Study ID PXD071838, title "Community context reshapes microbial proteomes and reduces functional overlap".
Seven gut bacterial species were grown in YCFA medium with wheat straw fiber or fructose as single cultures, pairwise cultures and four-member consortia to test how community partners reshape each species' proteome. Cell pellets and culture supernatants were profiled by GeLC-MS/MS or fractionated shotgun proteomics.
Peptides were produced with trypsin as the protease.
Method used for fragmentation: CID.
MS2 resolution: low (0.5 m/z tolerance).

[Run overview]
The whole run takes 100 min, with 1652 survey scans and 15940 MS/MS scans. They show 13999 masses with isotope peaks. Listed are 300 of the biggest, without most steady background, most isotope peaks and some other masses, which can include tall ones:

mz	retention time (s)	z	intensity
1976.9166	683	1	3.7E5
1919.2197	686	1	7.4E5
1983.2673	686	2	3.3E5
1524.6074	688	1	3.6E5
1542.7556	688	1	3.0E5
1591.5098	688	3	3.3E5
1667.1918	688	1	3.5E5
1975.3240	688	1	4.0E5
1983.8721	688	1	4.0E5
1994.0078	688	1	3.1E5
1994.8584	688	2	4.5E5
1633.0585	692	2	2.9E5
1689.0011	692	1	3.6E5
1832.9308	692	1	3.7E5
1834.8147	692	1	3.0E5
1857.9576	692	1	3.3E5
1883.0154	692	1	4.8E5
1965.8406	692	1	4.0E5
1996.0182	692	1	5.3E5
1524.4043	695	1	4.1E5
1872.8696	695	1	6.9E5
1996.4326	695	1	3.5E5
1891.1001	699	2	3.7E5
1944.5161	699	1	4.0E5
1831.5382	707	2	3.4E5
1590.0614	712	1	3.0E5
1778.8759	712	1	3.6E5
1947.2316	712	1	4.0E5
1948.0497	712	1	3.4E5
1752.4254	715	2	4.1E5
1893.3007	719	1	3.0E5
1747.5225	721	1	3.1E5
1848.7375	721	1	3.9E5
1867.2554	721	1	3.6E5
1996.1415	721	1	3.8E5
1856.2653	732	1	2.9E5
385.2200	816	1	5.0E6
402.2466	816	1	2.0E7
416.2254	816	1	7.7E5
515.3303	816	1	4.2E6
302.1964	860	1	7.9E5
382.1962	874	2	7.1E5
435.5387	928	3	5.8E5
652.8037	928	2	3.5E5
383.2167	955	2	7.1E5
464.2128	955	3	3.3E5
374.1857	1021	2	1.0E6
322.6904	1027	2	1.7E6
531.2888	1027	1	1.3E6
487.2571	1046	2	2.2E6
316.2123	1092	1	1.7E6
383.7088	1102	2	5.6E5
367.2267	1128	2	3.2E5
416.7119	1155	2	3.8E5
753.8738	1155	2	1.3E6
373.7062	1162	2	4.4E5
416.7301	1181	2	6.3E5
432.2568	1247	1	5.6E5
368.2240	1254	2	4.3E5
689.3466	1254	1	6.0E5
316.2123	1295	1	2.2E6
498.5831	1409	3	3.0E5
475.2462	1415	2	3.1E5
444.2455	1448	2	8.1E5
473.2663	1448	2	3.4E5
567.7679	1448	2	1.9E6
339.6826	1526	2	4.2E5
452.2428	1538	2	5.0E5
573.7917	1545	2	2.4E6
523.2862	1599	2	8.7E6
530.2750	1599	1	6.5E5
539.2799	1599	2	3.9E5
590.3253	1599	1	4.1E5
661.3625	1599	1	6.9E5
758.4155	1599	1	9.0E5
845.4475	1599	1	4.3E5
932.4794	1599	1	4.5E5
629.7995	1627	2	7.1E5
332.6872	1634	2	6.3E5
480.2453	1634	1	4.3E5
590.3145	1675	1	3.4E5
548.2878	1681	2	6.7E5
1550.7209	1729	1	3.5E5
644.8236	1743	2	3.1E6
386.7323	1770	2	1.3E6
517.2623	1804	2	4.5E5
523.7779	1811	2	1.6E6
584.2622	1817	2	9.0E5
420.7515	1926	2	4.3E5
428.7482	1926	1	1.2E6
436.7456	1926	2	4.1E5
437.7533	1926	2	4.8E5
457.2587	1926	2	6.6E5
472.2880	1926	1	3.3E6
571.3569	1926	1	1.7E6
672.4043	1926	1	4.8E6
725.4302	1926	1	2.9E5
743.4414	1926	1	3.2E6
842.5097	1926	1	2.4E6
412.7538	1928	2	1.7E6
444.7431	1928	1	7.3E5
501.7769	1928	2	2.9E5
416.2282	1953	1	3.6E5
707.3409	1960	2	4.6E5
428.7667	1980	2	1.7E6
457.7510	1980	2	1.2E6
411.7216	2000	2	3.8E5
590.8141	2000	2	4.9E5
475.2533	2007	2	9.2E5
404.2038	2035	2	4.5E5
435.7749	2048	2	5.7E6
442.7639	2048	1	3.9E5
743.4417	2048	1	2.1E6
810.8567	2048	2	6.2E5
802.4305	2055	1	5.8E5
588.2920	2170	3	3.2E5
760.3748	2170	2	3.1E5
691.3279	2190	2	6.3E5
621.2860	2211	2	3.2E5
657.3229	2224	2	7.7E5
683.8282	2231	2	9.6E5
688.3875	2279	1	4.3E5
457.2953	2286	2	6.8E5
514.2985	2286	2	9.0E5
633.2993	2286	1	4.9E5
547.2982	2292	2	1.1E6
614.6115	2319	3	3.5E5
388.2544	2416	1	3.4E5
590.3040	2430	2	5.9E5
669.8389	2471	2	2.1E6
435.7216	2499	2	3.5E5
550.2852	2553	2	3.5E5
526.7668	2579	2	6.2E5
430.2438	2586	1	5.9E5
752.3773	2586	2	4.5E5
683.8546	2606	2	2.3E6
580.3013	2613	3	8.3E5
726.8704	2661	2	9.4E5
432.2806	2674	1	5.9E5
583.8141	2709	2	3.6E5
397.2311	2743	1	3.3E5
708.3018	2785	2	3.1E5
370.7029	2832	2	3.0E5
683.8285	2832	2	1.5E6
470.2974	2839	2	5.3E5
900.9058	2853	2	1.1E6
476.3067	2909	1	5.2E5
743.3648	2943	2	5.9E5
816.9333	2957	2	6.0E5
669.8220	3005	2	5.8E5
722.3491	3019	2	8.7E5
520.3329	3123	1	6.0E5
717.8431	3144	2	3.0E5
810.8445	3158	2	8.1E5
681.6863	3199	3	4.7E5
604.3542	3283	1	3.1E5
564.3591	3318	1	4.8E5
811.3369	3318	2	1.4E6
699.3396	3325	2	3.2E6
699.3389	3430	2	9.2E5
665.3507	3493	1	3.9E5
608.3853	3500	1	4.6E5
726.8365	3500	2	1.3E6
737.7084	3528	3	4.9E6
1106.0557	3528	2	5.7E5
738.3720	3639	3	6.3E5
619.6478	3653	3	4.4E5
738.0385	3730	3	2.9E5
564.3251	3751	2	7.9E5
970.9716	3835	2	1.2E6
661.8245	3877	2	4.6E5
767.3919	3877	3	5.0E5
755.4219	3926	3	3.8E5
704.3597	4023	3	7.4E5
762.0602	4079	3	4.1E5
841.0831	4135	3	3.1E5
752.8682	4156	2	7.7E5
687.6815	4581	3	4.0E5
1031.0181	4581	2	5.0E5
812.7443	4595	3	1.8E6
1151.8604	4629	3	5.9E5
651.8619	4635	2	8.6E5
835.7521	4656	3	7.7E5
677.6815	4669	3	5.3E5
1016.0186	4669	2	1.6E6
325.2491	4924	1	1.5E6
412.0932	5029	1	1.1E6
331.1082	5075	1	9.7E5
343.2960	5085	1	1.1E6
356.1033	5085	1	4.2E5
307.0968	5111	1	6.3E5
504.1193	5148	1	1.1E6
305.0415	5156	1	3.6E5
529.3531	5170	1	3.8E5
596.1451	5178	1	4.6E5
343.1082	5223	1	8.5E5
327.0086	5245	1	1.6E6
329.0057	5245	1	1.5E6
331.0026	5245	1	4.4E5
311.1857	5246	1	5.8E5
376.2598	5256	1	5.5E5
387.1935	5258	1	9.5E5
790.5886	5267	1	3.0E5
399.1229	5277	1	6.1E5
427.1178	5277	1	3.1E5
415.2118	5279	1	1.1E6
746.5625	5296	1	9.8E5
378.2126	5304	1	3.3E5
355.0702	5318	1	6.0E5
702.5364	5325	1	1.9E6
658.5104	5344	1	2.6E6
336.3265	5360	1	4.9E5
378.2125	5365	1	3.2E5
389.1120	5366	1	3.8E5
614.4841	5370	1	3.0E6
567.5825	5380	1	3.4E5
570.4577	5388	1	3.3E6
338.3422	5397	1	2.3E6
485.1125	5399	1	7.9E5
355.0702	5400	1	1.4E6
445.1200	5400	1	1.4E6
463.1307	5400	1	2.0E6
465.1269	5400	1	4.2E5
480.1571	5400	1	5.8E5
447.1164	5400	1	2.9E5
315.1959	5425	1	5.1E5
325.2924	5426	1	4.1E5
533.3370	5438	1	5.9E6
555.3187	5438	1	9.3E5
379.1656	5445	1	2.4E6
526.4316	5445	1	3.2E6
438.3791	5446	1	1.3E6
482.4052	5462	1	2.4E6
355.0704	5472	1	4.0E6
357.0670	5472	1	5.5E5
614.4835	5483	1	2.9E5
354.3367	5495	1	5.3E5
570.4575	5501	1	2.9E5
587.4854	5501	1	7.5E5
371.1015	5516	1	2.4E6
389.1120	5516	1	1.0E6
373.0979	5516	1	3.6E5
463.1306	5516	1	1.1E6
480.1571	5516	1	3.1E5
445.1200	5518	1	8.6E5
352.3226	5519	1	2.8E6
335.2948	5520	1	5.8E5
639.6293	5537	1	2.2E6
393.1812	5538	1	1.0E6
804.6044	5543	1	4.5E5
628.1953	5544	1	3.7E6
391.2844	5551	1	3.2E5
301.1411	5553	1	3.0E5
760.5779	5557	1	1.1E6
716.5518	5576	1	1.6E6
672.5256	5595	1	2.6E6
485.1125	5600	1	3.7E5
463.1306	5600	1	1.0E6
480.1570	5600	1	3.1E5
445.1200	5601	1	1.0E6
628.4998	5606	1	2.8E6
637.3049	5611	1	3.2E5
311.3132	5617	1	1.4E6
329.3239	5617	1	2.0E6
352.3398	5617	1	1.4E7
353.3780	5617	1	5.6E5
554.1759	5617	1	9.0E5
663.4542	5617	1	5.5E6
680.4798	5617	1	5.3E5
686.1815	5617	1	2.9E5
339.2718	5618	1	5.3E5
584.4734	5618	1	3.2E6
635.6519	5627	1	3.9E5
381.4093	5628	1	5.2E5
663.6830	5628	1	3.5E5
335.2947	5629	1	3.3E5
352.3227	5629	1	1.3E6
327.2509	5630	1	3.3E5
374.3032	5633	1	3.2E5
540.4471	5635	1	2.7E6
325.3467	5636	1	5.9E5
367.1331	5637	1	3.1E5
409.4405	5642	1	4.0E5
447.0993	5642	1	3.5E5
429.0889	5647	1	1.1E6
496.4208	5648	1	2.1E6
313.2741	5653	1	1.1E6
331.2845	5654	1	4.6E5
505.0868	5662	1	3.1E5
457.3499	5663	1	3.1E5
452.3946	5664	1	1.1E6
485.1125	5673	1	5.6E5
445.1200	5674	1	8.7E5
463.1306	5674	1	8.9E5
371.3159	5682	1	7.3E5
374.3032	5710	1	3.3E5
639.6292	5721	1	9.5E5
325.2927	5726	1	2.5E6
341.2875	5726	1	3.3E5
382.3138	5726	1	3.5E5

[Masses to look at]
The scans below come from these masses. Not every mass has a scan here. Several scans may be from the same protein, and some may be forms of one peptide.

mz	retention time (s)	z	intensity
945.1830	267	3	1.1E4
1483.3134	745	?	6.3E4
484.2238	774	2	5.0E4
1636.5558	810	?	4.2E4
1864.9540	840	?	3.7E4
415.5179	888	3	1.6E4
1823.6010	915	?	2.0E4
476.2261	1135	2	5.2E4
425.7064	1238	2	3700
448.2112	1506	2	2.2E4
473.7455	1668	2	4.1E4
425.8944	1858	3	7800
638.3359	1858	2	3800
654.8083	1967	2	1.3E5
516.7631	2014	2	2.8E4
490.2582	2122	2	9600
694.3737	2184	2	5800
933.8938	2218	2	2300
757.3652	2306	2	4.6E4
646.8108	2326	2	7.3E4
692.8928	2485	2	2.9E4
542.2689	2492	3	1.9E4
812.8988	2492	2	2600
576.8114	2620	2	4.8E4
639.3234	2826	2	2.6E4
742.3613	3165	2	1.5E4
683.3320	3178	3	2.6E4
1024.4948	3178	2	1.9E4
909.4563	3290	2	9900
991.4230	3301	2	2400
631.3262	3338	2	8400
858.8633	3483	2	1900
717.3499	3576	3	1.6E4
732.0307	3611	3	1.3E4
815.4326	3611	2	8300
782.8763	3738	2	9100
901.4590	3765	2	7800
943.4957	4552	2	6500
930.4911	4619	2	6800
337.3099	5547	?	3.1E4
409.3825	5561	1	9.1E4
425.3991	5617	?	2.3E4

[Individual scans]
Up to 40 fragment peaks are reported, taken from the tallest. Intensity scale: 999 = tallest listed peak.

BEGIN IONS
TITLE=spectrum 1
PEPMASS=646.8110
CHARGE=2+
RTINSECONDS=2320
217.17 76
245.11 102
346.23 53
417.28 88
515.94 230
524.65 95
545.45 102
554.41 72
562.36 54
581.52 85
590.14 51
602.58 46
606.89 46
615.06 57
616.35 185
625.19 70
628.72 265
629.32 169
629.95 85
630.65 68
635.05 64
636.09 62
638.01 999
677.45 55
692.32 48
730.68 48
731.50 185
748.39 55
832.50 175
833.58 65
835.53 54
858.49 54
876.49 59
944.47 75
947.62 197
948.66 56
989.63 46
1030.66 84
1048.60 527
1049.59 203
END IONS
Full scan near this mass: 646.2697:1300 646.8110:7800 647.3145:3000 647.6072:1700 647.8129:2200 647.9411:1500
Best match: MLTDTDAQLER
Reliability: confident, 99%
Protein: Arabinogalactan oligomer / maltooligosaccharide transport system substrate-binding protein (SAMN02745229_03142, A0A1M6BE07, Butyrivibrio fibrisolvens)
Interpreted peaks: 638.01 = precursor-H2O(2+), 1048.60 = y9, 515.94 = y9-H2O(2+), 1049.59 = y9 M+1, 947.62 = y8, 616.35 = y5, 731.50 = y6, 832.50 = y7, 545.45 = y4, 245.11 = b2, 524.65 = y9(2+), 417.28 = y3, 581.52 = y10(2+), 1030.66 = y9-H2O, 217.17 = a2, 833.58 = y7 M+1, 876.49 = b8, 948.66 = y8 M+1, 748.39 = b7, 677.45 = b6, 562.36 = b5, 858.49 = b8-H2O, 346.23 = b3, 989.63 = b9

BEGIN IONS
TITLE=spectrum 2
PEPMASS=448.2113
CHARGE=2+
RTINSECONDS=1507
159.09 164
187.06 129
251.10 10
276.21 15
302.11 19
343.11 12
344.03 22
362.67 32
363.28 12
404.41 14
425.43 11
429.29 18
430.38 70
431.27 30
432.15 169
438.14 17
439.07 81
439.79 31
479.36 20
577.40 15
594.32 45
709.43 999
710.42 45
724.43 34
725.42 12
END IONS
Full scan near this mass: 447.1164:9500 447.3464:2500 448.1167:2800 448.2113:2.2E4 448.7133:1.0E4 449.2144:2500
Best match: SVDDFNAK
Reliability: confident, 99%
Protein: Phosphoglycerate kinase (pgk, A0A1M6EF15, Butyrivibrio fibrisolvens)
Interpreted peaks: 709.43 = y6, 159.09 = a2, 187.06 = b2, 439.07 = precursor-H2O(2+), 710.42 = y6 M+1, 594.32 = y5, 479.36 = y4

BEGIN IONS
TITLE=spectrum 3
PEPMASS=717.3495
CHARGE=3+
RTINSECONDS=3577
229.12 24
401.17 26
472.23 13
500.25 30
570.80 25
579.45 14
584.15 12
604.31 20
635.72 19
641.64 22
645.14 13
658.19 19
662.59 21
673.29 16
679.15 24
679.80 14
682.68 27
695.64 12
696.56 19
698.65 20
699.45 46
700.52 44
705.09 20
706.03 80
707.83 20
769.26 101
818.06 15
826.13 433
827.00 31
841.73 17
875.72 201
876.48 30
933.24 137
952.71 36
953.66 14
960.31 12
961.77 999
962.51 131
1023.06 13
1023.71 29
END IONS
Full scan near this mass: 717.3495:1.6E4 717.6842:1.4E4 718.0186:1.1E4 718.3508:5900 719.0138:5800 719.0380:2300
Best match: DLGDVNVNAIEDYKNVSER
Reliability: fairly confident, 90%
Protein: Chromosome partition protein Smc (smc, A0A1M5TAB2, Butyrivibrio fibrisolvens)
Interpreted peaks: 961.77 = y17(2+), 826.13 = y14(2+), 875.72 = y15(2+), 933.24 = y16(2+), 769.26 = y13(2+), 500.25 = b5, 401.17 = b4, 229.12 = b2, 679.15 = y18(3+), 641.64 = y17(3+), 662.59 = y11(2+), 604.31 = y5

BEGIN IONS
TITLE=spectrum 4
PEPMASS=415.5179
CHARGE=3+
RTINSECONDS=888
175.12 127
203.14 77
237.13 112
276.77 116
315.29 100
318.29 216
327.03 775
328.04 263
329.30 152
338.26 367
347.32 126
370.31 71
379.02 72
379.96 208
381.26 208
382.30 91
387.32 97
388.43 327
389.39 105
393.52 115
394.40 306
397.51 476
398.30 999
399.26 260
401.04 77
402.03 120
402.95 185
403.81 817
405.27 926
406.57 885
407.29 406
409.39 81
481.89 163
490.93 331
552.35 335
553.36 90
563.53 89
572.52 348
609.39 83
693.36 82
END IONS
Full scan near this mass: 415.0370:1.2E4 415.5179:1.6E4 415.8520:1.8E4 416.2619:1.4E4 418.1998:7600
Best match: TYHM[+15.9949]SGFSGNK
Reliability: confident, 99%
Protein: Arabinogalactan oligomer / maltooligosaccharide transport system substrate-binding protein (SAMN02745229_03142, A0A1M6BE07, Butyrivibrio fibrisolvens)
Interpreted peaks: 405.27 = y4, 572.52 = y10(2+), 552.35 = y5, 490.93 = y9(2+), 318.29 = y3, 347.32 = b6(2+), 402.03 = b3, 276.77 = y5(2+), 237.13 = a2, 387.32 = y4-H2O, 553.36 = y5 M+1, 609.39 = y6, 693.36 = b6, 203.14 = y4(2+)

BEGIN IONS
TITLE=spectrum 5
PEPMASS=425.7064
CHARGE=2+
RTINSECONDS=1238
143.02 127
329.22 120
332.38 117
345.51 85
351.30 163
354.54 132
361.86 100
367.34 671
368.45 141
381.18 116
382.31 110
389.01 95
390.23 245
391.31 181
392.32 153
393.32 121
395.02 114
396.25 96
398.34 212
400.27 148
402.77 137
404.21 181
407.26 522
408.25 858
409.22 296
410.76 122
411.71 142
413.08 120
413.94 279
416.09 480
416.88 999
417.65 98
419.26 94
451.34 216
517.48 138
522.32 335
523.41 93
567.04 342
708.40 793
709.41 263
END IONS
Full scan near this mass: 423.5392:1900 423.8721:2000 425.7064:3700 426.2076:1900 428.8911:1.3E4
Best match: AAGEAFER
Reliability: fairly confident, 95%
Protein: Alpha-glucosidase (SAMN02745229_02120, A0A1M5ZCK1, Butyrivibrio fibrisolvens)
Interpreted peaks: 416.88 = precursor-H2O(2+), 708.40 = y6, 522.32 = y4, 709.41 = y6 M+1, 390.23 = y7(2+), 451.34 = y3, 400.27 = b5, 143.02 = b2, 329.22 = b4, 523.41 = y4 M+1

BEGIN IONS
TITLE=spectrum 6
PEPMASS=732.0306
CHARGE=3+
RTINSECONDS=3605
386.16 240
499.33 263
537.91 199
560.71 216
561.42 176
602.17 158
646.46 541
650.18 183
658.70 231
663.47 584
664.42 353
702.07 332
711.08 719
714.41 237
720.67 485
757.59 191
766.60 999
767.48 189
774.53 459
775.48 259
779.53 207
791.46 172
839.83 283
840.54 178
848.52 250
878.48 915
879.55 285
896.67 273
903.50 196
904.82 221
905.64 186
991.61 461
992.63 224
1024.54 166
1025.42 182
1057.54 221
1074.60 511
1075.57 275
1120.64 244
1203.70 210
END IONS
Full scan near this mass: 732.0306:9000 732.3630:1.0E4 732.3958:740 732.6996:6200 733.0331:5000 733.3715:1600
Best match: no confident match

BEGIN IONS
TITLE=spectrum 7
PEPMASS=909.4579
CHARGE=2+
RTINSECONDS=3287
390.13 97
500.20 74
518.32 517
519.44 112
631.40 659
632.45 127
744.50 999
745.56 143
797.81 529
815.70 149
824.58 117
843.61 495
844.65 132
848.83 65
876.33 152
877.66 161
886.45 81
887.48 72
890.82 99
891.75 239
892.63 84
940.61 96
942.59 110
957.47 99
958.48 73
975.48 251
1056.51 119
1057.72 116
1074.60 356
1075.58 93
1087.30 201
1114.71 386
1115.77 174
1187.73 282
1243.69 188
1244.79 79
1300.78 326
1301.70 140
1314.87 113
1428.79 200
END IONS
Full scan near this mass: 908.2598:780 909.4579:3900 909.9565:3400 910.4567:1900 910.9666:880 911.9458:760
Best match: AVADM[+15.9949]AEGDVVLLQNTR
Reliability: confident, 99%
Protein: Phosphoglycerate kinase (pgk, A0A1M6EF15, Butyrivibrio fibrisolvens)
Interpreted peaks: 744.50 = y6, 631.40 = y5, 518.32 = y4, 843.61 = y7, 1114.71 = y10, 1074.60 = b11, 1300.78 = b13, 1187.73 = b12, 975.48 = b10, 1428.79 = b14, 1243.69 = y11, 1115.77 = y10 M+1, 876.33 = b9, 815.70 = y15-H2O(2+), 745.56 = y6 M+1, 1301.70 = b13 M+1, 844.65 = y7 M+1, 632.45 = y5 M+1, 1056.51 = b11-H2O, 824.58 = y15(2+), 1057.72 = y9, 1314.87 = y12, 519.44 = y4 M+1, 942.59 = y8, 957.47 = b10-H2O, 1075.58 = b11 M+1, 1244.79 = y11 M+1, 500.20 = y4-H2O

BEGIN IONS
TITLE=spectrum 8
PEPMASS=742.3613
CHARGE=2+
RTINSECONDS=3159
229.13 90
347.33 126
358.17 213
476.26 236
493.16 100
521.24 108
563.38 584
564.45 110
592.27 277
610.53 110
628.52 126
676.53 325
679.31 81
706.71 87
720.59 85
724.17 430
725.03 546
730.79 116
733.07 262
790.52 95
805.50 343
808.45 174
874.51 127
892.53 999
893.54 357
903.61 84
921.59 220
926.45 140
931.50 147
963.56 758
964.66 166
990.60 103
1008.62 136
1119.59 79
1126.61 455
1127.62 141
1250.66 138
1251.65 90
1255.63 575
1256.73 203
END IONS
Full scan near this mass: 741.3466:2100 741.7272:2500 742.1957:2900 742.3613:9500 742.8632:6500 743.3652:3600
Best match: VEEYASELSELSK
Reliability: confident, 99%
Protein: Chromosome partition protein Smc (smc, A0A1M5TAB2, Butyrivibrio fibrisolvens)
Interpreted peaks: 892.53 = y8, 963.56 = y9, 563.38 = y5, 1255.63 = y11, 1126.61 = y10, 893.54 = y8 M+1, 805.50 = y7, 676.53 = y6, 592.27 = b5, 476.26 = y4, 921.59 = b8, 358.17 = b3, 1256.73 = y11 M+1, 808.45 = b7, 964.66 = y9 M+1, 1127.62 = y10 M+1, 1250.66 = b11, 1008.62 = b9, 874.51 = y8-H2O, 628.52 = y11(2+), 347.33 = y3, 564.45 = y5 M+1, 521.24 = b4, 990.60 = b9-H2O, 229.13 = b2, 1251.65 = b11 M+1, 679.31 = b6, 1119.59 = b10-H2O

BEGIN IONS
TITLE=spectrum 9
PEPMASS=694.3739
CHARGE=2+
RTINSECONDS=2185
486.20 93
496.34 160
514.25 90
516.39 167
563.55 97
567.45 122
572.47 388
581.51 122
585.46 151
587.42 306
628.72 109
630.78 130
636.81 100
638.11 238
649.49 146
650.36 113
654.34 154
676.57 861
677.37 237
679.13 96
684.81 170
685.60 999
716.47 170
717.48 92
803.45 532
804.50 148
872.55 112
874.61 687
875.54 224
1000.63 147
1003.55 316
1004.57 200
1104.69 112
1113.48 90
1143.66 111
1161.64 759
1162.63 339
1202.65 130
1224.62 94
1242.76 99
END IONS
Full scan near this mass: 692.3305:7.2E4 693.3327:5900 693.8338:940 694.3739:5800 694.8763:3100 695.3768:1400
Best match: ILGTEASEAQLQK
Reliability: confident, 99%
Protein: Peptide/nickel transport system permease protein (SAMN02745229_00617, A0A1M5TU11, Butyrivibrio fibrisolvens)
Interpreted peaks: 685.60 = precursor-H2O(2+), 1161.64 = y11, 874.61 = y8, 803.45 = y7, 572.47 = y11-H2O(2+), 1162.63 = y11 M+1, 1003.55 = y9, 587.42 = y5, 638.11 = y12(2+), 875.54 = y8 M+1, 1004.57 = y9 M+1, 716.47 = y6, 516.39 = y4, 496.34 = b5-H2O, 654.34 = b7-H2O, 585.46 = b6, 804.50 = y7 M+1, 1000.63 = b10, 567.45 = b6-H2O, 581.51 = y11(2+), 1104.69 = y10, 872.55 = b9, 1143.66 = y11-H2O, 1224.62 = b12-NH3, 717.48 = y6 M+1, 514.25 = b5

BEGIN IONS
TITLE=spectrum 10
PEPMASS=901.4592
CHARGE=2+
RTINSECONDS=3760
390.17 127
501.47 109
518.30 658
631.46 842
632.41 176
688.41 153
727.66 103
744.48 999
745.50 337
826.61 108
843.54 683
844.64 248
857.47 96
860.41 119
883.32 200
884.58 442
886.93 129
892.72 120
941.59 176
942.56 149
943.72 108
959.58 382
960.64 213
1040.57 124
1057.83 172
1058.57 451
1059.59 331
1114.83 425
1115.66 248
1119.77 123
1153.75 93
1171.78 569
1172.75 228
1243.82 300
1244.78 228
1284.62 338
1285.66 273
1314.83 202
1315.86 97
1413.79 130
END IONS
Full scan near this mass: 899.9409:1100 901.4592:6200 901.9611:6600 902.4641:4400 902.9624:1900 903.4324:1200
Against scan 7, the neutral mass is about 16.00 Da lighter. Shared peaks include scan 7's y4, y5, y6, y7, y9, y10, y11 and y12. Shifted by that mass: scan 7's b9 to 860.41, b10 to 959.58, b11 to 1058.57, b12 to 1171.78, b13 to 1284.62.
Best match: AVADMAEGDVVLLQNTR
Reliability: confident, 99%
Protein: Phosphoglycerate kinase (pgk, A0A1M6EF15, Butyrivibrio fibrisolvens)
Interpreted peaks: 744.48 = y6, 631.46 = y5, 843.54 = y7, 518.30 = y4, 1171.78 = b12, 1058.57 = b11, 1114.83 = y10, 959.58 = b10, 1284.62 = b13, 1059.59 = b11 M+1, 1243.82 = y11, 1285.66 = b13 M+1, 844.64 = y7 M+1, 1115.66 = y10 M+1, 1244.78 = y11 M+1, 1172.75 = b12 M+1, 960.64 = b10 M+1, 1314.83 = y12, 941.59 = b10-H2O, 632.41 = y5 M+1, 1057.83 = y9, 688.41 = b7, 390.17 = y3, 1040.57 = b11-H2O, 892.72 = precursor-H2O(2+), 860.41 = b9, 501.47 = y4-NH3, 826.61 = y7-NH3, 727.66 = y6-NH3 or b8-H2O, 1315.86 = y12 M+1, 1153.75 = b12-H2O

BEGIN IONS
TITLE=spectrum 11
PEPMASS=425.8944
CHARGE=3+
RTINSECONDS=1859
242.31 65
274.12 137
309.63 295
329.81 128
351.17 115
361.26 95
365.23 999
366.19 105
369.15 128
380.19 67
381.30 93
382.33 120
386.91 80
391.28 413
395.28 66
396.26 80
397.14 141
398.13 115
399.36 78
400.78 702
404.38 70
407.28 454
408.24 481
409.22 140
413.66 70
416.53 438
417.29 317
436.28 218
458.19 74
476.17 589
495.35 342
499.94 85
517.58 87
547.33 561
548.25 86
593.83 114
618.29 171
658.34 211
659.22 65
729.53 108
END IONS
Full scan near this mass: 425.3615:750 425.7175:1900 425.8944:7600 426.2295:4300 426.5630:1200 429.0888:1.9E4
Best match: KLPGVYAADDRA
Reliability: confident, 99%
Protein: Phosphoglycerate kinase (pgk, A0A1M6EF15, Butyrivibrio fibrisolvens)
Interpreted peaks: 365.23 = b7(2+), 400.78 = b8(2+), 476.17 = y4, 547.33 = y5, 391.28 = y7(2+), 495.35 = b5, 309.63 = y6(2+), 658.34 = b6, 618.29 = y6, 274.12 = y5(2+), 329.81 = b6(2+), 593.83 = b11(2+), 729.53 = b7, 361.26 = y3, 548.25 = y5 M+1, 396.26 = b4, 659.22 = b6 M+1, 242.31 = b2

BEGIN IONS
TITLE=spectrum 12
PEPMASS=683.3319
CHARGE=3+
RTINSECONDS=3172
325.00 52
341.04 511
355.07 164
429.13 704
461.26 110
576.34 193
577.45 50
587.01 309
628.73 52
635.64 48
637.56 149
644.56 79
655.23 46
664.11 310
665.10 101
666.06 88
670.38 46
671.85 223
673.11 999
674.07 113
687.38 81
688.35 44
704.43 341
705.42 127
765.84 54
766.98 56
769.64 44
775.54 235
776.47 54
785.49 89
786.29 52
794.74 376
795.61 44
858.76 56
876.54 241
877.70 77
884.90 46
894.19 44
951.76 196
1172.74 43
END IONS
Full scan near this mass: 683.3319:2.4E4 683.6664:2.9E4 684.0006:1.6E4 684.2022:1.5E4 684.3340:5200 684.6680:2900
Best match: FNAQGWGPSNLTAQGDSAVK
Reliability: fairly confident, 90%
Protein: Arabinogalactan oligomer / maltooligosaccharide transport system substrate-binding protein (SAMN02745229_03142, A0A1M6BE07, Butyrivibrio fibrisolvens)
Interpreted peaks: 673.11 = y14(2+) or b13(2+), 794.74 = y16(2+), 704.43 = y7 or b6, 664.11 = b13-H2O(2+) or y14-H2O(2+), 587.01 = b11(2+), 876.54 = y9, 775.54 = y8, 951.76 = b19(2+), 576.34 = y6, 637.56 = b12(2+), 461.26 = b4, 785.49 = y16-H2O(2+), 687.38 = b6-NH3 or y7-NH3, 644.56 = y13(2+), 877.70 = y9 M+1, 858.76 = y17(2+), 776.47 = y8 M+1, 577.45 = y6 M+1, 894.19 = y18(2+)

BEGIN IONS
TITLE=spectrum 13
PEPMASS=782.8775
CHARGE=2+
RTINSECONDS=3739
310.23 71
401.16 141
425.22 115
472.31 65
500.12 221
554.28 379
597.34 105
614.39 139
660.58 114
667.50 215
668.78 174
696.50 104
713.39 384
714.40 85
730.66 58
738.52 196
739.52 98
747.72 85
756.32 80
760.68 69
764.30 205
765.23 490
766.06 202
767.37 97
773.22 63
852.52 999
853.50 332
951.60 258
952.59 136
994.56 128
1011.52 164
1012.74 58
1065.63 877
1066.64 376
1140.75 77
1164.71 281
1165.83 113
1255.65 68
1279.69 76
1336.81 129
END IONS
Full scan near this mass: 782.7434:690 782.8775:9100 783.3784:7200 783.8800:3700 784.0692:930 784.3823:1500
Against scan 3, the neutral mass is about 585.29 Da lighter. Recurring here: scan 3's b4 and b5. Moved by the same mass, divided by the ion's charge: scan 3's y17(2+) to 668.78 (y12(2+) here).
Best match: DLGDVNVNAIEDYK
Reliability: confident, 99%
Protein: Chromosome partition protein Smc (smc, A0A1M5TAB2, Butyrivibrio fibrisolvens)
Interpreted peaks: 852.52 = y7, 1065.63 = y9, 713.39 = b7, 554.28 = y4, 1066.64 = y9 M+1, 853.50 = y7 M+1, 1164.71 = y10, 951.60 = y8, 500.12 = b5, 667.50 = y5, 738.52 = y6, 668.78 = y12(2+), 1011.52 = b10, 401.16 = b4, 614.39 = b6, 952.59 = y8 M+1, 1336.81 = y12, 994.56 = b10-NH3, 425.22 = y3, 1165.83 = y10 M+1, 597.34 = b6-NH3, 696.50 = b7-NH3, 739.52 = y6 M+1, 714.40 = b7 M+1, 1140.75 = b11, 1279.69 = y11, 310.23 = y2, 1255.65 = b12, 472.31 = a5

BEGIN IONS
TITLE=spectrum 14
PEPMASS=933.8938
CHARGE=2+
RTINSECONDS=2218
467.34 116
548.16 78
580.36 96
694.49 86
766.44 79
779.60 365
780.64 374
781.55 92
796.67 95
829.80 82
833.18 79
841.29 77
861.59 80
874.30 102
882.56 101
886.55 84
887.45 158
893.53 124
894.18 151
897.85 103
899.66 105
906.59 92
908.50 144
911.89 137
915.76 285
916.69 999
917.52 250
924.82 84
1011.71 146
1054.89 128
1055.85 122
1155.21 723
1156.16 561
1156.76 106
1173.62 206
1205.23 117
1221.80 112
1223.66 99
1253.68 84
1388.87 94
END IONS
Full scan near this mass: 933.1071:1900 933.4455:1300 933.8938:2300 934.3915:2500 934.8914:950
Best match: M[+15.9949]SEDGGTYNTTNIYER
Reliability: fairly confident, 90%
Protein: histidine kinase (SAMN02745229_00570, A0A1M5TEM0, Butyrivibrio fibrisolvens)
Interpreted peaks: 1173.62 = y9 or b11, 467.34 = y3, 580.36 = y4, 1388.87 = y12, 694.49 = y5, 924.82 = precursor-H2O(2+)

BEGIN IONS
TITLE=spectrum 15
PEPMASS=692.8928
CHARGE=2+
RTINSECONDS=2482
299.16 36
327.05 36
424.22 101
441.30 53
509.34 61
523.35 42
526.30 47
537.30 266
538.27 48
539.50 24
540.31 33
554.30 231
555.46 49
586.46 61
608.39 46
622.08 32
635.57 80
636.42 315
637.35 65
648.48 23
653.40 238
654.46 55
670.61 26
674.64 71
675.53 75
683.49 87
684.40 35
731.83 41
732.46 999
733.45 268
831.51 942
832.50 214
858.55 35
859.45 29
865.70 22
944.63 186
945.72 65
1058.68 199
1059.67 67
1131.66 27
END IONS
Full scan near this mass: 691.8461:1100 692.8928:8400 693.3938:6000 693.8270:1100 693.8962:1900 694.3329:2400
Best match: unassigned

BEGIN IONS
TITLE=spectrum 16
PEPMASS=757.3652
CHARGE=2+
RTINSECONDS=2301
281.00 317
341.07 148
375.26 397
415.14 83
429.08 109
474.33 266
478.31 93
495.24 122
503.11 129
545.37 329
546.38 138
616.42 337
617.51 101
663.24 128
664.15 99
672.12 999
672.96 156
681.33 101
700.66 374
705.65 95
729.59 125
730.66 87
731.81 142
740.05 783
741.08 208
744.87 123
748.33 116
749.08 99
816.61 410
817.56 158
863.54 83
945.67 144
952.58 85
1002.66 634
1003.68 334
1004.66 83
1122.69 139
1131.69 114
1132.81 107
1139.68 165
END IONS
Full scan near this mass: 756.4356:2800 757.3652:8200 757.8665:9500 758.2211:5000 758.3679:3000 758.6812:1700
Best match: NGPNEGESLAAVAER
Reliability: confident, 99%
Protein: Phosphoglycerate kinase (pgk, A0A1M6EF15, Butyrivibrio fibrisolvens)
Interpreted peaks: 672.12 = y13(2+), 1002.66 = y10, 816.61 = y8, 375.26 = y3, 700.66 = y14(2+), 616.42 = y6, 1003.68 = y10 M+1, 545.37 = y5, 474.33 = y4, 1139.68 = b12, 817.56 = y8 M+1, 945.67 = y9, 1122.69 = b12-NH3, 546.38 = y5 M+1, 729.59 = y7, 495.24 = b5-NH3, 748.33 = precursor-H2O(2+), 1131.69 = y11, 617.51 = y6 M+1, 681.33 = b7-NH3, 952.58 = b10-NH3

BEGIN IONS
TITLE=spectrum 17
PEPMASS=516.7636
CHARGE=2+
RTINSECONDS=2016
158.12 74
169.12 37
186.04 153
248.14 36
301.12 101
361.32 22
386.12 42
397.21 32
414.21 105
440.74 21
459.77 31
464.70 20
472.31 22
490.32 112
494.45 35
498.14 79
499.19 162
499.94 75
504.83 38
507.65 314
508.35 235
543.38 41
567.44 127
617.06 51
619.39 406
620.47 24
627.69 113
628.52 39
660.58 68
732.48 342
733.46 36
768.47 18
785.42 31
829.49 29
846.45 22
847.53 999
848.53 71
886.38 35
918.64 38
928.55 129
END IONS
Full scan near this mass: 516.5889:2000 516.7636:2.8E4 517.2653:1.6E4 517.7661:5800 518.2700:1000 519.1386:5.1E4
Best match: NADIEEITK
Reliability: confident, 99%
Protein: Chromosome partition protein Smc (smc, A0A1M5TAB2, Butyrivibrio fibrisolvens)
Interpreted peaks: 847.53 = y7, 619.39 = y5, 732.48 = y6, 507.65 = precursor-H2O(2+), 186.04 = b2, 490.32 = y4, 414.21 = b4, 301.12 = b3, 158.12 = a2, 848.53 = y7 M+1, 543.38 = b5, 918.64 = y8, 169.12 = b2-NH3, 248.14 = y2, 733.46 = y6 M+1, 886.38 = b8, 397.21 = b4-NH3, 459.77 = y8(2+), 785.42 = b7, 829.49 = y7-H2O, 620.47 = y5 M+1, 472.31 = y4-H2O, 361.32 = y3, 768.47 = b7-NH3

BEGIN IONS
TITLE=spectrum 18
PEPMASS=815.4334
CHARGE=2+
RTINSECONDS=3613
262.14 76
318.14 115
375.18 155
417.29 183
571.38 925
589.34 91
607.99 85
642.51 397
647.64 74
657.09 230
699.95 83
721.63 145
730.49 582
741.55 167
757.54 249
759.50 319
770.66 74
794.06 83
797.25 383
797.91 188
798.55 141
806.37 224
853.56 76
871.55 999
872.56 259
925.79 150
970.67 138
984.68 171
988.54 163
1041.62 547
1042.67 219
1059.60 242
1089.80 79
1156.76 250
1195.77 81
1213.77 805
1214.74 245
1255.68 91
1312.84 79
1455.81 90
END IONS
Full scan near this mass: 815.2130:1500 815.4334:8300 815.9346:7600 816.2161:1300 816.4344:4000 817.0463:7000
Best match: VAFVGDGINDAPVLSR
Reliability: confident, 99%
Protein: Cd(2+)-exporting ATPase (SAMN02745229_03157, A0A1M6BFR0, Butyrivibrio fibrisolvens)
Interpreted peaks: 871.55 = y8, 571.38 = y5 or b6-H2O, 1213.77 = y12, 730.49 = y14(2+), 1041.62 = y10, 642.51 = y6, 759.50 = b8, 872.56 = y8 M+1, 1156.76 = y11, 757.54 = y7, 1214.74 = y12 M+1, 1059.60 = b11, 657.09 = y13(2+), 806.37 = precursor-H2O(2+), 1042.67 = y10 M+1, 417.29 = b4, 984.68 = y9, 741.55 = b8-H2O, 988.54 = b10, 375.18 = y3, 721.63 = y14-H2O(2+), 970.67 = b10-H2O, 318.14 = b3, 1255.68 = b13, 589.34 = b6, 1455.81 = b15, 1195.77 = y12-H2O, 1312.84 = y13, 262.14 = y2, 853.56 = y8-H2O

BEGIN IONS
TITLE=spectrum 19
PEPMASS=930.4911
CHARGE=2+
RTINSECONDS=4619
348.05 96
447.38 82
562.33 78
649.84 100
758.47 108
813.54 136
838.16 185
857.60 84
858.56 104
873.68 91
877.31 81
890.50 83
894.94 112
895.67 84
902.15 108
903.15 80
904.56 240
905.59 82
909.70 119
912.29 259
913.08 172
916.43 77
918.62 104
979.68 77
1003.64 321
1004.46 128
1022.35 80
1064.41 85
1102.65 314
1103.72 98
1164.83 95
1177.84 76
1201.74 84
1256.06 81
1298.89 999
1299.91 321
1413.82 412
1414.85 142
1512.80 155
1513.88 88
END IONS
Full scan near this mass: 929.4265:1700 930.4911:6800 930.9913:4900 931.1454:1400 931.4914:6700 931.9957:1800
Best match: AYIVDPVVVDELSDVAR
Reliability: confident, 99%
Protein: Probable butyrate kinase (buk, A0A1M5ZRY7, Butyrivibrio fibrisolvens)
Interpreted peaks: 1298.89 = y12, 1413.82 = y13, 1299.91 = y12 M+1, 1003.64 = y9, 1102.65 = y10, 904.56 = y8, 1512.80 = y14, 1414.85 = y13 M+1, 813.54 = y15(2+), 1004.46 = y9 M+1, 894.94 = y16(2+), 758.47 = b7, 649.84 = y12(2+), 1103.72 = y10 M+1, 348.05 = b3, 1513.88 = y14 M+1, 1201.74 = y11, 857.60 = b8, 447.38 = b4, 905.59 = y8 M+1, 562.33 = b5

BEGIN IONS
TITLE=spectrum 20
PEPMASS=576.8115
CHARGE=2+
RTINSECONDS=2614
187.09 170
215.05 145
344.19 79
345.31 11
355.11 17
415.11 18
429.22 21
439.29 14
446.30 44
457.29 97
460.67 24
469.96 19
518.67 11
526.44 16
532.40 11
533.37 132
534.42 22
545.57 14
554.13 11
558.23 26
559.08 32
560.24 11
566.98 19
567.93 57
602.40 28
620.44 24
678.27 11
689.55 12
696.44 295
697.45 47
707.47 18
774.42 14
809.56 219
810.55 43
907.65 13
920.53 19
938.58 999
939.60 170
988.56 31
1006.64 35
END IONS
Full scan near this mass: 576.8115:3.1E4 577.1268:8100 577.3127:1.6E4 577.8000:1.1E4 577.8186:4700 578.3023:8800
Best match: TIELYSEAVK
Reliability: confident, 99%
Protein: Phosphoglycerate kinase (pgk, A0A1M6EF15, Butyrivibrio fibrisolvens)
Interpreted peaks: 938.58 = y8, 696.44 = y6, 809.56 = y7, 187.09 = a2, 939.60 = y8 M+1, 215.05 = b2, 533.37 = y5, 457.29 = b4, 344.19 = b3, 567.93 = precursor-H2O(2+), 697.45 = y6 M+1, 446.30 = y4, 810.55 = y7 M+1, 1006.64 = b9, 988.56 = b9-H2O, 602.40 = b5-H2O, 620.44 = b5, 534.42 = y5 M+1, 707.47 = b6

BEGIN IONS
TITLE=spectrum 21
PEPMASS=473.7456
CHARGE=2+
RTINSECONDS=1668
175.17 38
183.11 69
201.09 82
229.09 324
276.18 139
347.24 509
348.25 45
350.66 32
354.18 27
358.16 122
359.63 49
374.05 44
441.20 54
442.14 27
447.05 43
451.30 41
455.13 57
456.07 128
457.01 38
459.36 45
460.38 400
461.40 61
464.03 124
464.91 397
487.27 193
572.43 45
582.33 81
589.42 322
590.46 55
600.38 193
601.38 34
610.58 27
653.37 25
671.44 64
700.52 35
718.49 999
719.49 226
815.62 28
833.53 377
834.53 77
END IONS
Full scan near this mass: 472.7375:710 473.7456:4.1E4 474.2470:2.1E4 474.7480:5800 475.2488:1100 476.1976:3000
Best match: IDEEIATR
Reliability: confident, 99%
Protein: Chromosome partition protein Smc (smc, A0A1M5TAB2, Butyrivibrio fibrisolvens)
Interpreted peaks: 718.49 = y6, 347.24 = y3, 460.38 = y4, 464.91 = precursor-H2O(2+), 833.53 = y7, 229.09 = b2, 589.42 = y5, 719.49 = y6 M+1, 487.27 = b4, 600.38 = b5, 276.18 = y2, 358.16 = b3, 201.09 = a2, 582.33 = b5-H2O, 834.53 = y7 M+1, 671.44 = b6, 461.40 = y4 M+1, 590.46 = y5 M+1, 459.36 = a4, 175.17 = y1, 700.52 = y6-H2O, 601.38 = b5 M+1, 653.37 = b6-H2O

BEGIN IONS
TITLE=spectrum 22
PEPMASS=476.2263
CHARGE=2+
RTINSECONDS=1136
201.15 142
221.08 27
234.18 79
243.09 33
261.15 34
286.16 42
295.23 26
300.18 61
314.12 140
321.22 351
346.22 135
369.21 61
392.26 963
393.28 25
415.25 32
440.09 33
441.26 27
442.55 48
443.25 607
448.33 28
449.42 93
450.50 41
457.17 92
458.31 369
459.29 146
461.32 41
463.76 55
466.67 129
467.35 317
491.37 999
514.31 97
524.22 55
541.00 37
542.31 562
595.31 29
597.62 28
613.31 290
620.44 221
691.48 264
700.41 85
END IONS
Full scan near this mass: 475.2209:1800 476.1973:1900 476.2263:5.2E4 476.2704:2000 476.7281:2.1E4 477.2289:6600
Best match: EMAEVASSK
Reliability: confident, 99%
Protein: Arabinogalactan oligomer / maltooligosaccharide transport system substrate-binding protein (SAMN02745229_03142, A0A1M6BE07, Butyrivibrio fibrisolvens)
Interpreted peaks: 491.37 = y5, 392.26 = y4, 443.25 = b4-H2O, 542.31 = b5-H2O, 321.22 = y3, 467.35 = precursor-H2O(2+), 613.31 = b6-H2O, 691.48 = y7, 620.44 = y6, 314.12 = b3-H2O, 346.22 = y7(2+), 700.41 = b7-H2O, 234.18 = y2, 461.32 = b4, 261.15 = b2, 243.09 = b2-H2O, 393.28 = y4 M+1

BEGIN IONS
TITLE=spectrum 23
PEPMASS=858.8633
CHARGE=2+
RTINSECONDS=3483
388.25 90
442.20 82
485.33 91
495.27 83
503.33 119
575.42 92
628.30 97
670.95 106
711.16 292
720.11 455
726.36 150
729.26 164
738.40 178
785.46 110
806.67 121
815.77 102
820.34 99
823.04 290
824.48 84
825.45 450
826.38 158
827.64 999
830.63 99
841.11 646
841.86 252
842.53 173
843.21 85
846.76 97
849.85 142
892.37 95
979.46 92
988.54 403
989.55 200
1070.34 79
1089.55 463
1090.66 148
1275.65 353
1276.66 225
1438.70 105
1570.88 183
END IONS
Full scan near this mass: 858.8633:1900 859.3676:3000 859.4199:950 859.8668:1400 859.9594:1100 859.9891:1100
Best match: DYYGETYSYEDALK
Reliability: confident, 99%
Protein: Pimeloyl-ACP methyl ester carboxylesterase (SAMN02745229_02161, A0A1M5ZDA9, Butyrivibrio fibrisolvens)
Interpreted peaks: 1089.55 = y9, 720.11 = y12(2+), 825.45 = y7, 988.54 = y8, 1275.65 = y11, 1276.66 = y11 M+1, 989.55 = y8 M+1, 738.40 = y6, 729.26 = b6, 826.38 = y7 M+1, 1090.66 = y9 M+1, 849.85 = precursor-H2O(2+), 1438.70 = y12, 628.30 = b5, 892.37 = b7, 979.46 = b8, 575.42 = y5, 442.20 = b3

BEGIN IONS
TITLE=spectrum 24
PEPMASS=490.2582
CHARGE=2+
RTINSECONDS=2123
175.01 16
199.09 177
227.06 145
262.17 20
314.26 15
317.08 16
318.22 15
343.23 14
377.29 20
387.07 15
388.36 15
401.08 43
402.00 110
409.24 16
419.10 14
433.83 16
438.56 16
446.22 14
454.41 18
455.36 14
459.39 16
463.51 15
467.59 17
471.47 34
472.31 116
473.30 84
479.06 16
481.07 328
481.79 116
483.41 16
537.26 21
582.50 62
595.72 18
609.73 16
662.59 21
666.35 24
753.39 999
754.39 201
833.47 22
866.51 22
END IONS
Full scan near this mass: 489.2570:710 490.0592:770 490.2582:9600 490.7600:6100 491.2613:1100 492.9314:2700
Best match: LISEQFDK
Reliability: confident, 99%
Protein: Chromosome partition protein Smc (smc, A0A1M5TAB2, Butyrivibrio fibrisolvens)
Interpreted peaks: 753.39 = y6, 481.07 = precursor-H2O(2+), 754.39 = y6 M+1, 199.09 = a2, 227.06 = b2, 666.35 = y5, 866.51 = y7, 833.47 = b7, 537.26 = y4, 377.29 = y6(2+), 262.17 = y2

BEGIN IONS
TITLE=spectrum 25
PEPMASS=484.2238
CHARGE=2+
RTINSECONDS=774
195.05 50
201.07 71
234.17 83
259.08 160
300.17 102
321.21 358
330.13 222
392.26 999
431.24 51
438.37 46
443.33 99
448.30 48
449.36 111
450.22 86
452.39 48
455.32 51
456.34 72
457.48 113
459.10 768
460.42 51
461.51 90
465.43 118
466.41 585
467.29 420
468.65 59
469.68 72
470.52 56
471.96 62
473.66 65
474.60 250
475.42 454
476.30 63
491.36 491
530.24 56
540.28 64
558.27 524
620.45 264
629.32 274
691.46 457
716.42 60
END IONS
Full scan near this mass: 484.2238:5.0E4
Relative to scan 22, this peptide measures about 16.00 Da heavier. The peaks in common include scan 22's y2, y3, y4, y5, y6 and y7.
Best match: EM[+15.9949]AEVASSK
Reliability: confident, 99%
Protein: Arabinogalactan oligomer / maltooligosaccharide transport system substrate-binding protein (SAMN02745229_03142, A0A1M6BE07, Butyrivibrio fibrisolvens)
Interpreted peaks: 392.26 = y4, 558.27 = b5-H2O, 491.36 = y5, 691.46 = y7, 475.42 = precursor-H2O(2+), 321.21 = y3, 629.32 = b6-H2O, 620.45 = y6, 330.13 = b3-H2O, 259.08 = b2-H2O, 234.17 = y2, 716.42 = b7-H2O

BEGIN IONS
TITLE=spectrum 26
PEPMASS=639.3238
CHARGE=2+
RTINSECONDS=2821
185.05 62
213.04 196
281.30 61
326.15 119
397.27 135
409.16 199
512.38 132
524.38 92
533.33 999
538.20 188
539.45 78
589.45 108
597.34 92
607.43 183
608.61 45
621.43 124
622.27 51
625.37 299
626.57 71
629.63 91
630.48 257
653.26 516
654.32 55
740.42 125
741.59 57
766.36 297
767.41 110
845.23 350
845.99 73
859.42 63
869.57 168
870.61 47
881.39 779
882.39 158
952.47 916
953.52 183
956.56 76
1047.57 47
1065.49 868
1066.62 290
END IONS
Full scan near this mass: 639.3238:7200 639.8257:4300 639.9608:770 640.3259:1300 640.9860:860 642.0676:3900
Best match: VIIADLDESM[+15.9949]R
Reliability: confident, 99%
Protein: Chromosome partition protein Smc (smc, A0A1M5TAB2, Butyrivibrio fibrisolvens)
Interpreted peaks: 533.33 = y9(2+), 952.47 = y8, 1065.49 = y9, 881.39 = y7, 653.26 = y5, 625.37 = b6, 766.36 = y6, 1066.62 = y9 M+1, 630.48 = precursor-H2O(2+), 409.16 = y3, 213.04 = b2, 538.20 = y4, 953.52 = y8 M+1, 607.43 = b6-H2O, 869.57 = b8, 882.39 = y7 M+1, 397.27 = b4, 512.38 = b5, 740.42 = b7, 326.15 = b3, 767.41 = y6 M+1, 524.38 = y9-H2O(2+), 956.56 = b9, 185.05 = a2, 741.59 = b7 M+1, 654.32 = y5 M+1, 1047.57 = y9-H2O, 870.61 = b8 M+1, 608.61 = b6-H2O M+1

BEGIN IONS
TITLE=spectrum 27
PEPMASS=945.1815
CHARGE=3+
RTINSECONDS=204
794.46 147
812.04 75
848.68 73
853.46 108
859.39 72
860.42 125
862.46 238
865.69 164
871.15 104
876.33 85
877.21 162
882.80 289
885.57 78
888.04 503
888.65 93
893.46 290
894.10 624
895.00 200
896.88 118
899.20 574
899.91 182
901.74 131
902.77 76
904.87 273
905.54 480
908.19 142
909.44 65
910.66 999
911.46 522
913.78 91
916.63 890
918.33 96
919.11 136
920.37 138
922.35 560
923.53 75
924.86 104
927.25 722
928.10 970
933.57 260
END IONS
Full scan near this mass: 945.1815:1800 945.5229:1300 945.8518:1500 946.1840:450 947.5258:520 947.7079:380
Best match: unknown

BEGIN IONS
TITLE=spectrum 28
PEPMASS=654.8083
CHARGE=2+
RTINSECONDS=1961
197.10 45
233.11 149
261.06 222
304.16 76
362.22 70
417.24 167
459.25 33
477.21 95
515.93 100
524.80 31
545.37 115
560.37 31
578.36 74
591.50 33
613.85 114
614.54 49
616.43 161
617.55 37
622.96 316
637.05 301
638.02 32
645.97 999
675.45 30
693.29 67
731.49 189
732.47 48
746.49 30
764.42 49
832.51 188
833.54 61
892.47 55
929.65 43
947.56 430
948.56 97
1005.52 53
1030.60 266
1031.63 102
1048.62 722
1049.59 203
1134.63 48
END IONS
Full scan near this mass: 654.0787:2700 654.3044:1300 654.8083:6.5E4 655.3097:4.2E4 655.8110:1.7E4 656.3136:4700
Relative to scan 1, the neutral mass is about 15.99 Da heavier. Recurring here: scan 1's y3, y4, y5, y6, y7, y8, y9 and y9(2+). Moved by the same mass: that scan's b2 to 261.06, b3 to 362.22, b5 to 578.36, b6 to 693.29, b7 to 764.42.
Best match: M[+15.9949]LTDTDAQLER
Reliability: confident, 99%
Protein: Arabinogalactan oligomer / maltooligosaccharide transport system substrate-binding protein (SAMN02745229_03142, A0A1M6BE07, Butyrivibrio fibrisolvens)
Interpreted peaks: 645.97 = precursor-H2O(2+), 1048.62 = y9, 947.56 = y8, 1030.60 = y9-H2O, 261.06 = b2, 1049.59 = y9 M+1, 731.49 = y6, 832.51 = y7, 417.24 = y3, 616.43 = y5, 233.11 = a2, 545.37 = y4, 1031.63 = y9-H2O M+1, 515.93 = y9-H2O(2+), 948.56 = y8 M+1, 477.21 = b4, 304.16 = y2, 578.36 = b5, 362.22 = b3, 693.29 = b6, 833.54 = y7 M+1, 892.47 = b8, 1005.52 = b9, 764.42 = b7, 1134.63 = b10, 732.47 = y6 M+1, 929.65 = y8-H2O, 617.55 = y5 M+1, 459.25 = b4-H2O, 560.37 = b5-H2O, 524.80 = y9(2+), 675.45 = b6-H2O, 746.49 = b7-H2O

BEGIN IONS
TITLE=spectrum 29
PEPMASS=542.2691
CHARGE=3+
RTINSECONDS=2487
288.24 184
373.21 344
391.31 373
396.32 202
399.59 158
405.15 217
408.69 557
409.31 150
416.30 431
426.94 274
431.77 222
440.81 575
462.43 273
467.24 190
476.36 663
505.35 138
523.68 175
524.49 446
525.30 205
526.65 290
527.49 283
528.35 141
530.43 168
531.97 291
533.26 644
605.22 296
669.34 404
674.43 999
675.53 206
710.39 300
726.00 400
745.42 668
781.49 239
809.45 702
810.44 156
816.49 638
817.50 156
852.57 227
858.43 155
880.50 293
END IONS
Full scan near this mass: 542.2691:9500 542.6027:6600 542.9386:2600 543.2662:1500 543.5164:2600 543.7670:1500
Best match: TQHDDLVAAEEQLR
Reliability: confident, 99%
Protein: Chromosome partition protein Smc (smc, A0A1M5TAB2, Butyrivibrio fibrisolvens)
Interpreted peaks: 674.43 = y5, 809.45 = b7, 745.42 = y6, 476.36 = b9(2+), 816.49 = y7, 440.81 = b8(2+), 408.69 = y7(2+), 416.30 = y3, 669.34 = b12(2+), 726.00 = b13(2+), 373.21 = y6(2+), 710.39 = b6, 605.22 = b11(2+), 880.50 = b8, 531.97 = b10-H2O(2+), 431.77 = b8-H2O(2+), 405.15 = b7(2+), 675.53 = y5 M+1, 396.32 = b7-H2O(2+), 467.24 = b9-H2O(2+), 288.24 = y2, 810.44 = b7 M+1, 817.50 = y7 M+1

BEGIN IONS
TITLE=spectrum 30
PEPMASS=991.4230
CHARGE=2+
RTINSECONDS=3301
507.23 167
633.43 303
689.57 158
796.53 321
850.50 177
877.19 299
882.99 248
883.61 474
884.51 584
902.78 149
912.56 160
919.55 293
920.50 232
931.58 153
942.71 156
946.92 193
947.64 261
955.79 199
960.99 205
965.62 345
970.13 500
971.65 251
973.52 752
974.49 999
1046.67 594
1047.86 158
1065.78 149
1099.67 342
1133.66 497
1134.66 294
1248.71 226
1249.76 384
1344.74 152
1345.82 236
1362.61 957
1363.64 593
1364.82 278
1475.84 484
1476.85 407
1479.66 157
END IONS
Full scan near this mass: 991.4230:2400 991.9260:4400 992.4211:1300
Best match: DNNYINDSYSYESEIR
Reliability: confident, 99%
Protein: histidine kinase (SAMN02745229_00570, A0A1M5TEM0, Butyrivibrio fibrisolvens)
Interpreted peaks: 1362.61 = y11, 1046.67 = y8, 1363.64 = y11 M+1, 1133.66 = y9, 1475.84 = y12, 883.61 = y7, 1476.85 = y12 M+1, 1099.67 = b9, 796.53 = y6, 633.43 = y5, 877.19 = y14(2+), 1134.66 = y9 M+1, 919.55 = b8-NH3, 1345.82 = y11-NH3, 1248.71 = y10, 507.23 = b4, 1047.86 = y8 M+1, 1344.74 = y11-H2O

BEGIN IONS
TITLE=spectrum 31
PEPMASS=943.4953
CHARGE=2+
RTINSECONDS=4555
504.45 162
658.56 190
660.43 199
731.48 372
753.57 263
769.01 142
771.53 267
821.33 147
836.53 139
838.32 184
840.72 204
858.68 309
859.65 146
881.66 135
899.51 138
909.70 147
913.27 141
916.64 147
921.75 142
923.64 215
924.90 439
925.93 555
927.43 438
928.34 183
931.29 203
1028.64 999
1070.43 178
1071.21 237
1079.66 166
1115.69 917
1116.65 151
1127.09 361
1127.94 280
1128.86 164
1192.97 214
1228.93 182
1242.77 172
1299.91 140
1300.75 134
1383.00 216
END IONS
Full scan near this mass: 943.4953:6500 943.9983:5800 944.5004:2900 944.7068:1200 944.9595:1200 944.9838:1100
Best match: DVSTLAALSSPIAGVDDVR
Reliability: fairly confident, 90%
Protein: Pimeloyl-ACP methyl ester carboxylesterase (SAMN02745229_02161, A0A1M5ZDA9, Butyrivibrio fibrisolvens)
Interpreted peaks: 1028.64 = y10, 1115.69 = y11, 731.48 = y7, 858.68 = b9, 771.53 = b8, 753.57 = b8-H2O, 1383.00 = b15, 923.64 = y9-H2O, 660.43 = y6, 658.56 = b7, 504.45 = y4, 1116.65 = y11 M+1, 859.65 = b9 M+1, 1299.91 = y13, 836.53 = y17(2+), 1300.75 = y13 M+1

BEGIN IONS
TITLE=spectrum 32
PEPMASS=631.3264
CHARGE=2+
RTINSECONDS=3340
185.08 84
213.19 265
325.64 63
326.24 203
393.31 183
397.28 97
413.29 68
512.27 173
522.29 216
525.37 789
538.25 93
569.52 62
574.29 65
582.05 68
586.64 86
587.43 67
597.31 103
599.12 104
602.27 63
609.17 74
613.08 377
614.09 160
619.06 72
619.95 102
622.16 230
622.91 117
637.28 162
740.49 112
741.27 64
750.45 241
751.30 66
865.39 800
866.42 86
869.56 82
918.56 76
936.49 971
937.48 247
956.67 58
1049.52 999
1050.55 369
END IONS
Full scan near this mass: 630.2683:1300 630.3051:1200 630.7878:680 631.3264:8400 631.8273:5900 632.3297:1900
Relative to scan 26, this peptide measures about 15.99 Da lighter. Recurring here: that scan's b2, b3, b4, b5, b7, b8 and b9. Moved by the same mass: scan 26's y3 to 393.31, y4 to 522.29, y5 to 637.28, y6 to 750.45, y7 to 865.39.
Best match: VIIADLDESMR
Reliability: confident, 99%
Protein: Chromosome partition protein Smc (smc, A0A1M5TAB2, Butyrivibrio fibrisolvens)
Interpreted peaks: 1049.52 = y9, 936.49 = y8, 865.39 = y7, 525.37 = y9(2+), 1050.55 = y9 M+1, 213.19 = b2, 937.48 = y8 M+1, 750.45 = y6, 622.16 = precursor-H2O(2+), 522.29 = y4, 326.24 = b3, 393.31 = y3, 512.27 = b5, 637.28 = y5, 740.49 = b7, 397.28 = b4, 866.42 = y7 M+1, 185.08 = a2, 869.56 = b8, 918.56 = y8-H2O, 582.05 = y10(2+), 751.30 = y6 M+1, 956.67 = b9

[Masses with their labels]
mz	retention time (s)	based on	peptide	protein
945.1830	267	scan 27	unknown	-
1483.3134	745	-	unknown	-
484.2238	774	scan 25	EM[+15.9949]AEVASSK	Arabinogalactan oligomer / maltooligosaccharide transport system substrate-binding protein (A0A1M6BE07)
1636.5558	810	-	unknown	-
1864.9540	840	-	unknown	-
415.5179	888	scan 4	TYHM[+15.9949]SGFSGNK	Arabinogalactan oligomer / maltooligosaccharide transport system substrate-binding protein (A0A1M6BE07)
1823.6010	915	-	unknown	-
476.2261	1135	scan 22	EMAEVASSK	Arabinogalactan oligomer / maltooligosaccharide transport system substrate-binding protein (A0A1M6BE07)
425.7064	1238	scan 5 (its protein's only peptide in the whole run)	AAGEAFER	Alpha-glucosidase (A0A1M5ZCK1) (rests on one peptide)
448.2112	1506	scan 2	SVDDFNAK	pgk
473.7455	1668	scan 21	IDEEIATR	smc
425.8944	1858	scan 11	KLPGVYAADDRA	pgk
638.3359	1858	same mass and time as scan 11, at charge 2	KLPGVYAADDRA	pgk
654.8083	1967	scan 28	M[+15.9949]LTDTDAQLER	Arabinogalactan oligomer / maltooligosaccharide transport system substrate-binding protein (A0A1M6BE07)
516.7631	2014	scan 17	NADIEEITK	smc
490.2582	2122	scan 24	LISEQFDK	smc
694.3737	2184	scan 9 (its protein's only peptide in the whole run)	ILGTEASEAQLQK	Peptide/nickel transport system permease protein (A0A1M5TU11) (rests on one peptide)
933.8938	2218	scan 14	M[+15.9949]SEDGGTYNTTNIYER	histidine kinase (A0A1M5TEM0)
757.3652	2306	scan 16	NGPNEGESLAAVAER	pgk
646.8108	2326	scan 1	MLTDTDAQLER	Arabinogalactan oligomer / maltooligosaccharide transport system substrate-binding protein (A0A1M6BE07)
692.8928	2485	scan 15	unknown	-
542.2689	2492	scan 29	TQHDDLVAAEEQLR	smc
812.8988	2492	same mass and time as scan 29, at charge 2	TQHDDLVAAEEQLR	smc
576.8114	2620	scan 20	TIELYSEAVK	pgk
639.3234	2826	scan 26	VIIADLDESM[+15.9949]R	smc
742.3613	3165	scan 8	VEEYASELSELSK	smc
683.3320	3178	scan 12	FNAQGWGPSNLTAQGDSAVK	Arabinogalactan oligomer / maltooligosaccharide transport system substrate-binding protein (A0A1M6BE07)
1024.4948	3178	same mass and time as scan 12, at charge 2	FNAQGWGPSNLTAQGDSAVK	Arabinogalactan oligomer / maltooligosaccharide transport system substrate-binding protein (A0A1M6BE07)
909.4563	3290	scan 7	AVADM[+15.9949]AEGDVVLLQNTR	pgk
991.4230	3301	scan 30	DNNYINDSYSYESEIR	histidine kinase (A0A1M5TEM0)
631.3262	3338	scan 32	VIIADLDESMR	smc
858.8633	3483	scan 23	DYYGETYSYEDALK	Pimeloyl-ACP methyl ester carboxylesterase (A0A1M5ZDA9)
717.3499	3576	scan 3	DLGDVNVNAIEDYKNVSER	smc
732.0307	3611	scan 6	unknown	-
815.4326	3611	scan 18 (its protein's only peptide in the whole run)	VAFVGDGINDAPVLSR	Cd(2+)-exporting ATPase (A0A1M6BFR0) (rests on one peptide)
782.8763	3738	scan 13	DLGDVNVNAIEDYK	smc
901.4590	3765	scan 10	AVADMAEGDVVLLQNTR	pgk
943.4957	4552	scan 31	DVSTLAALSSPIAGVDDVR	Pimeloyl-ACP methyl ester carboxylesterase (A0A1M5ZDA9)
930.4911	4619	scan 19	AYIVDPVVVDELSDVAR	buk
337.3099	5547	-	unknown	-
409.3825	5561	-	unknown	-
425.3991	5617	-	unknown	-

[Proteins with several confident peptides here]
- Scans 1, 4, 12, 22, 25 and 28: 4 peptides of Arabinogalactan oligomer / maltooligosaccharide transport system substrate-binding protein (SAMN02745229_03142, A0A1M6BE07, Butyrivibrio fibrisolvens). These scans cover residues 266-274, 324-334 and 356-386 of its 452 residues.
- Scans 2, 7, 10, 11, 16 and 20: 5 peptides of Phosphoglycerate kinase (pgk, A0A1M6EF15, Butyrivibrio fibrisolvens). These scans cover residues 7-14, 67-81, 106-122, 317-326 and 401-412 of its 412 residues.
- Scans 3, 8, 13, 17, 21, 24, 26, 29 and 32: 8 peptides of Chromosome partition protein Smc (smc, A0A1M5TAB2, Butyrivibrio fibrisolvens). These scans cover residues 791-803, 836-843, 865-873, 983-1001, 1007-1031 and 1040-1047 of its 1185 residues.
- Scans 14 and 30: 2 peptides of histidine kinase (SAMN02745229_00570, A0A1M5TEM0, Butyrivibrio fibrisolvens). These scans cover residues 144-159 and 193-208 of its 890 residues.
- Scans 23 and 31: 2 peptides of Pimeloyl-ACP methyl ester carboxylesterase (SAMN02745229_02161, A0A1M5ZDA9, Butyrivibrio fibrisolvens). These scans cover residues 352-365 and 411-429 of its 532 residues.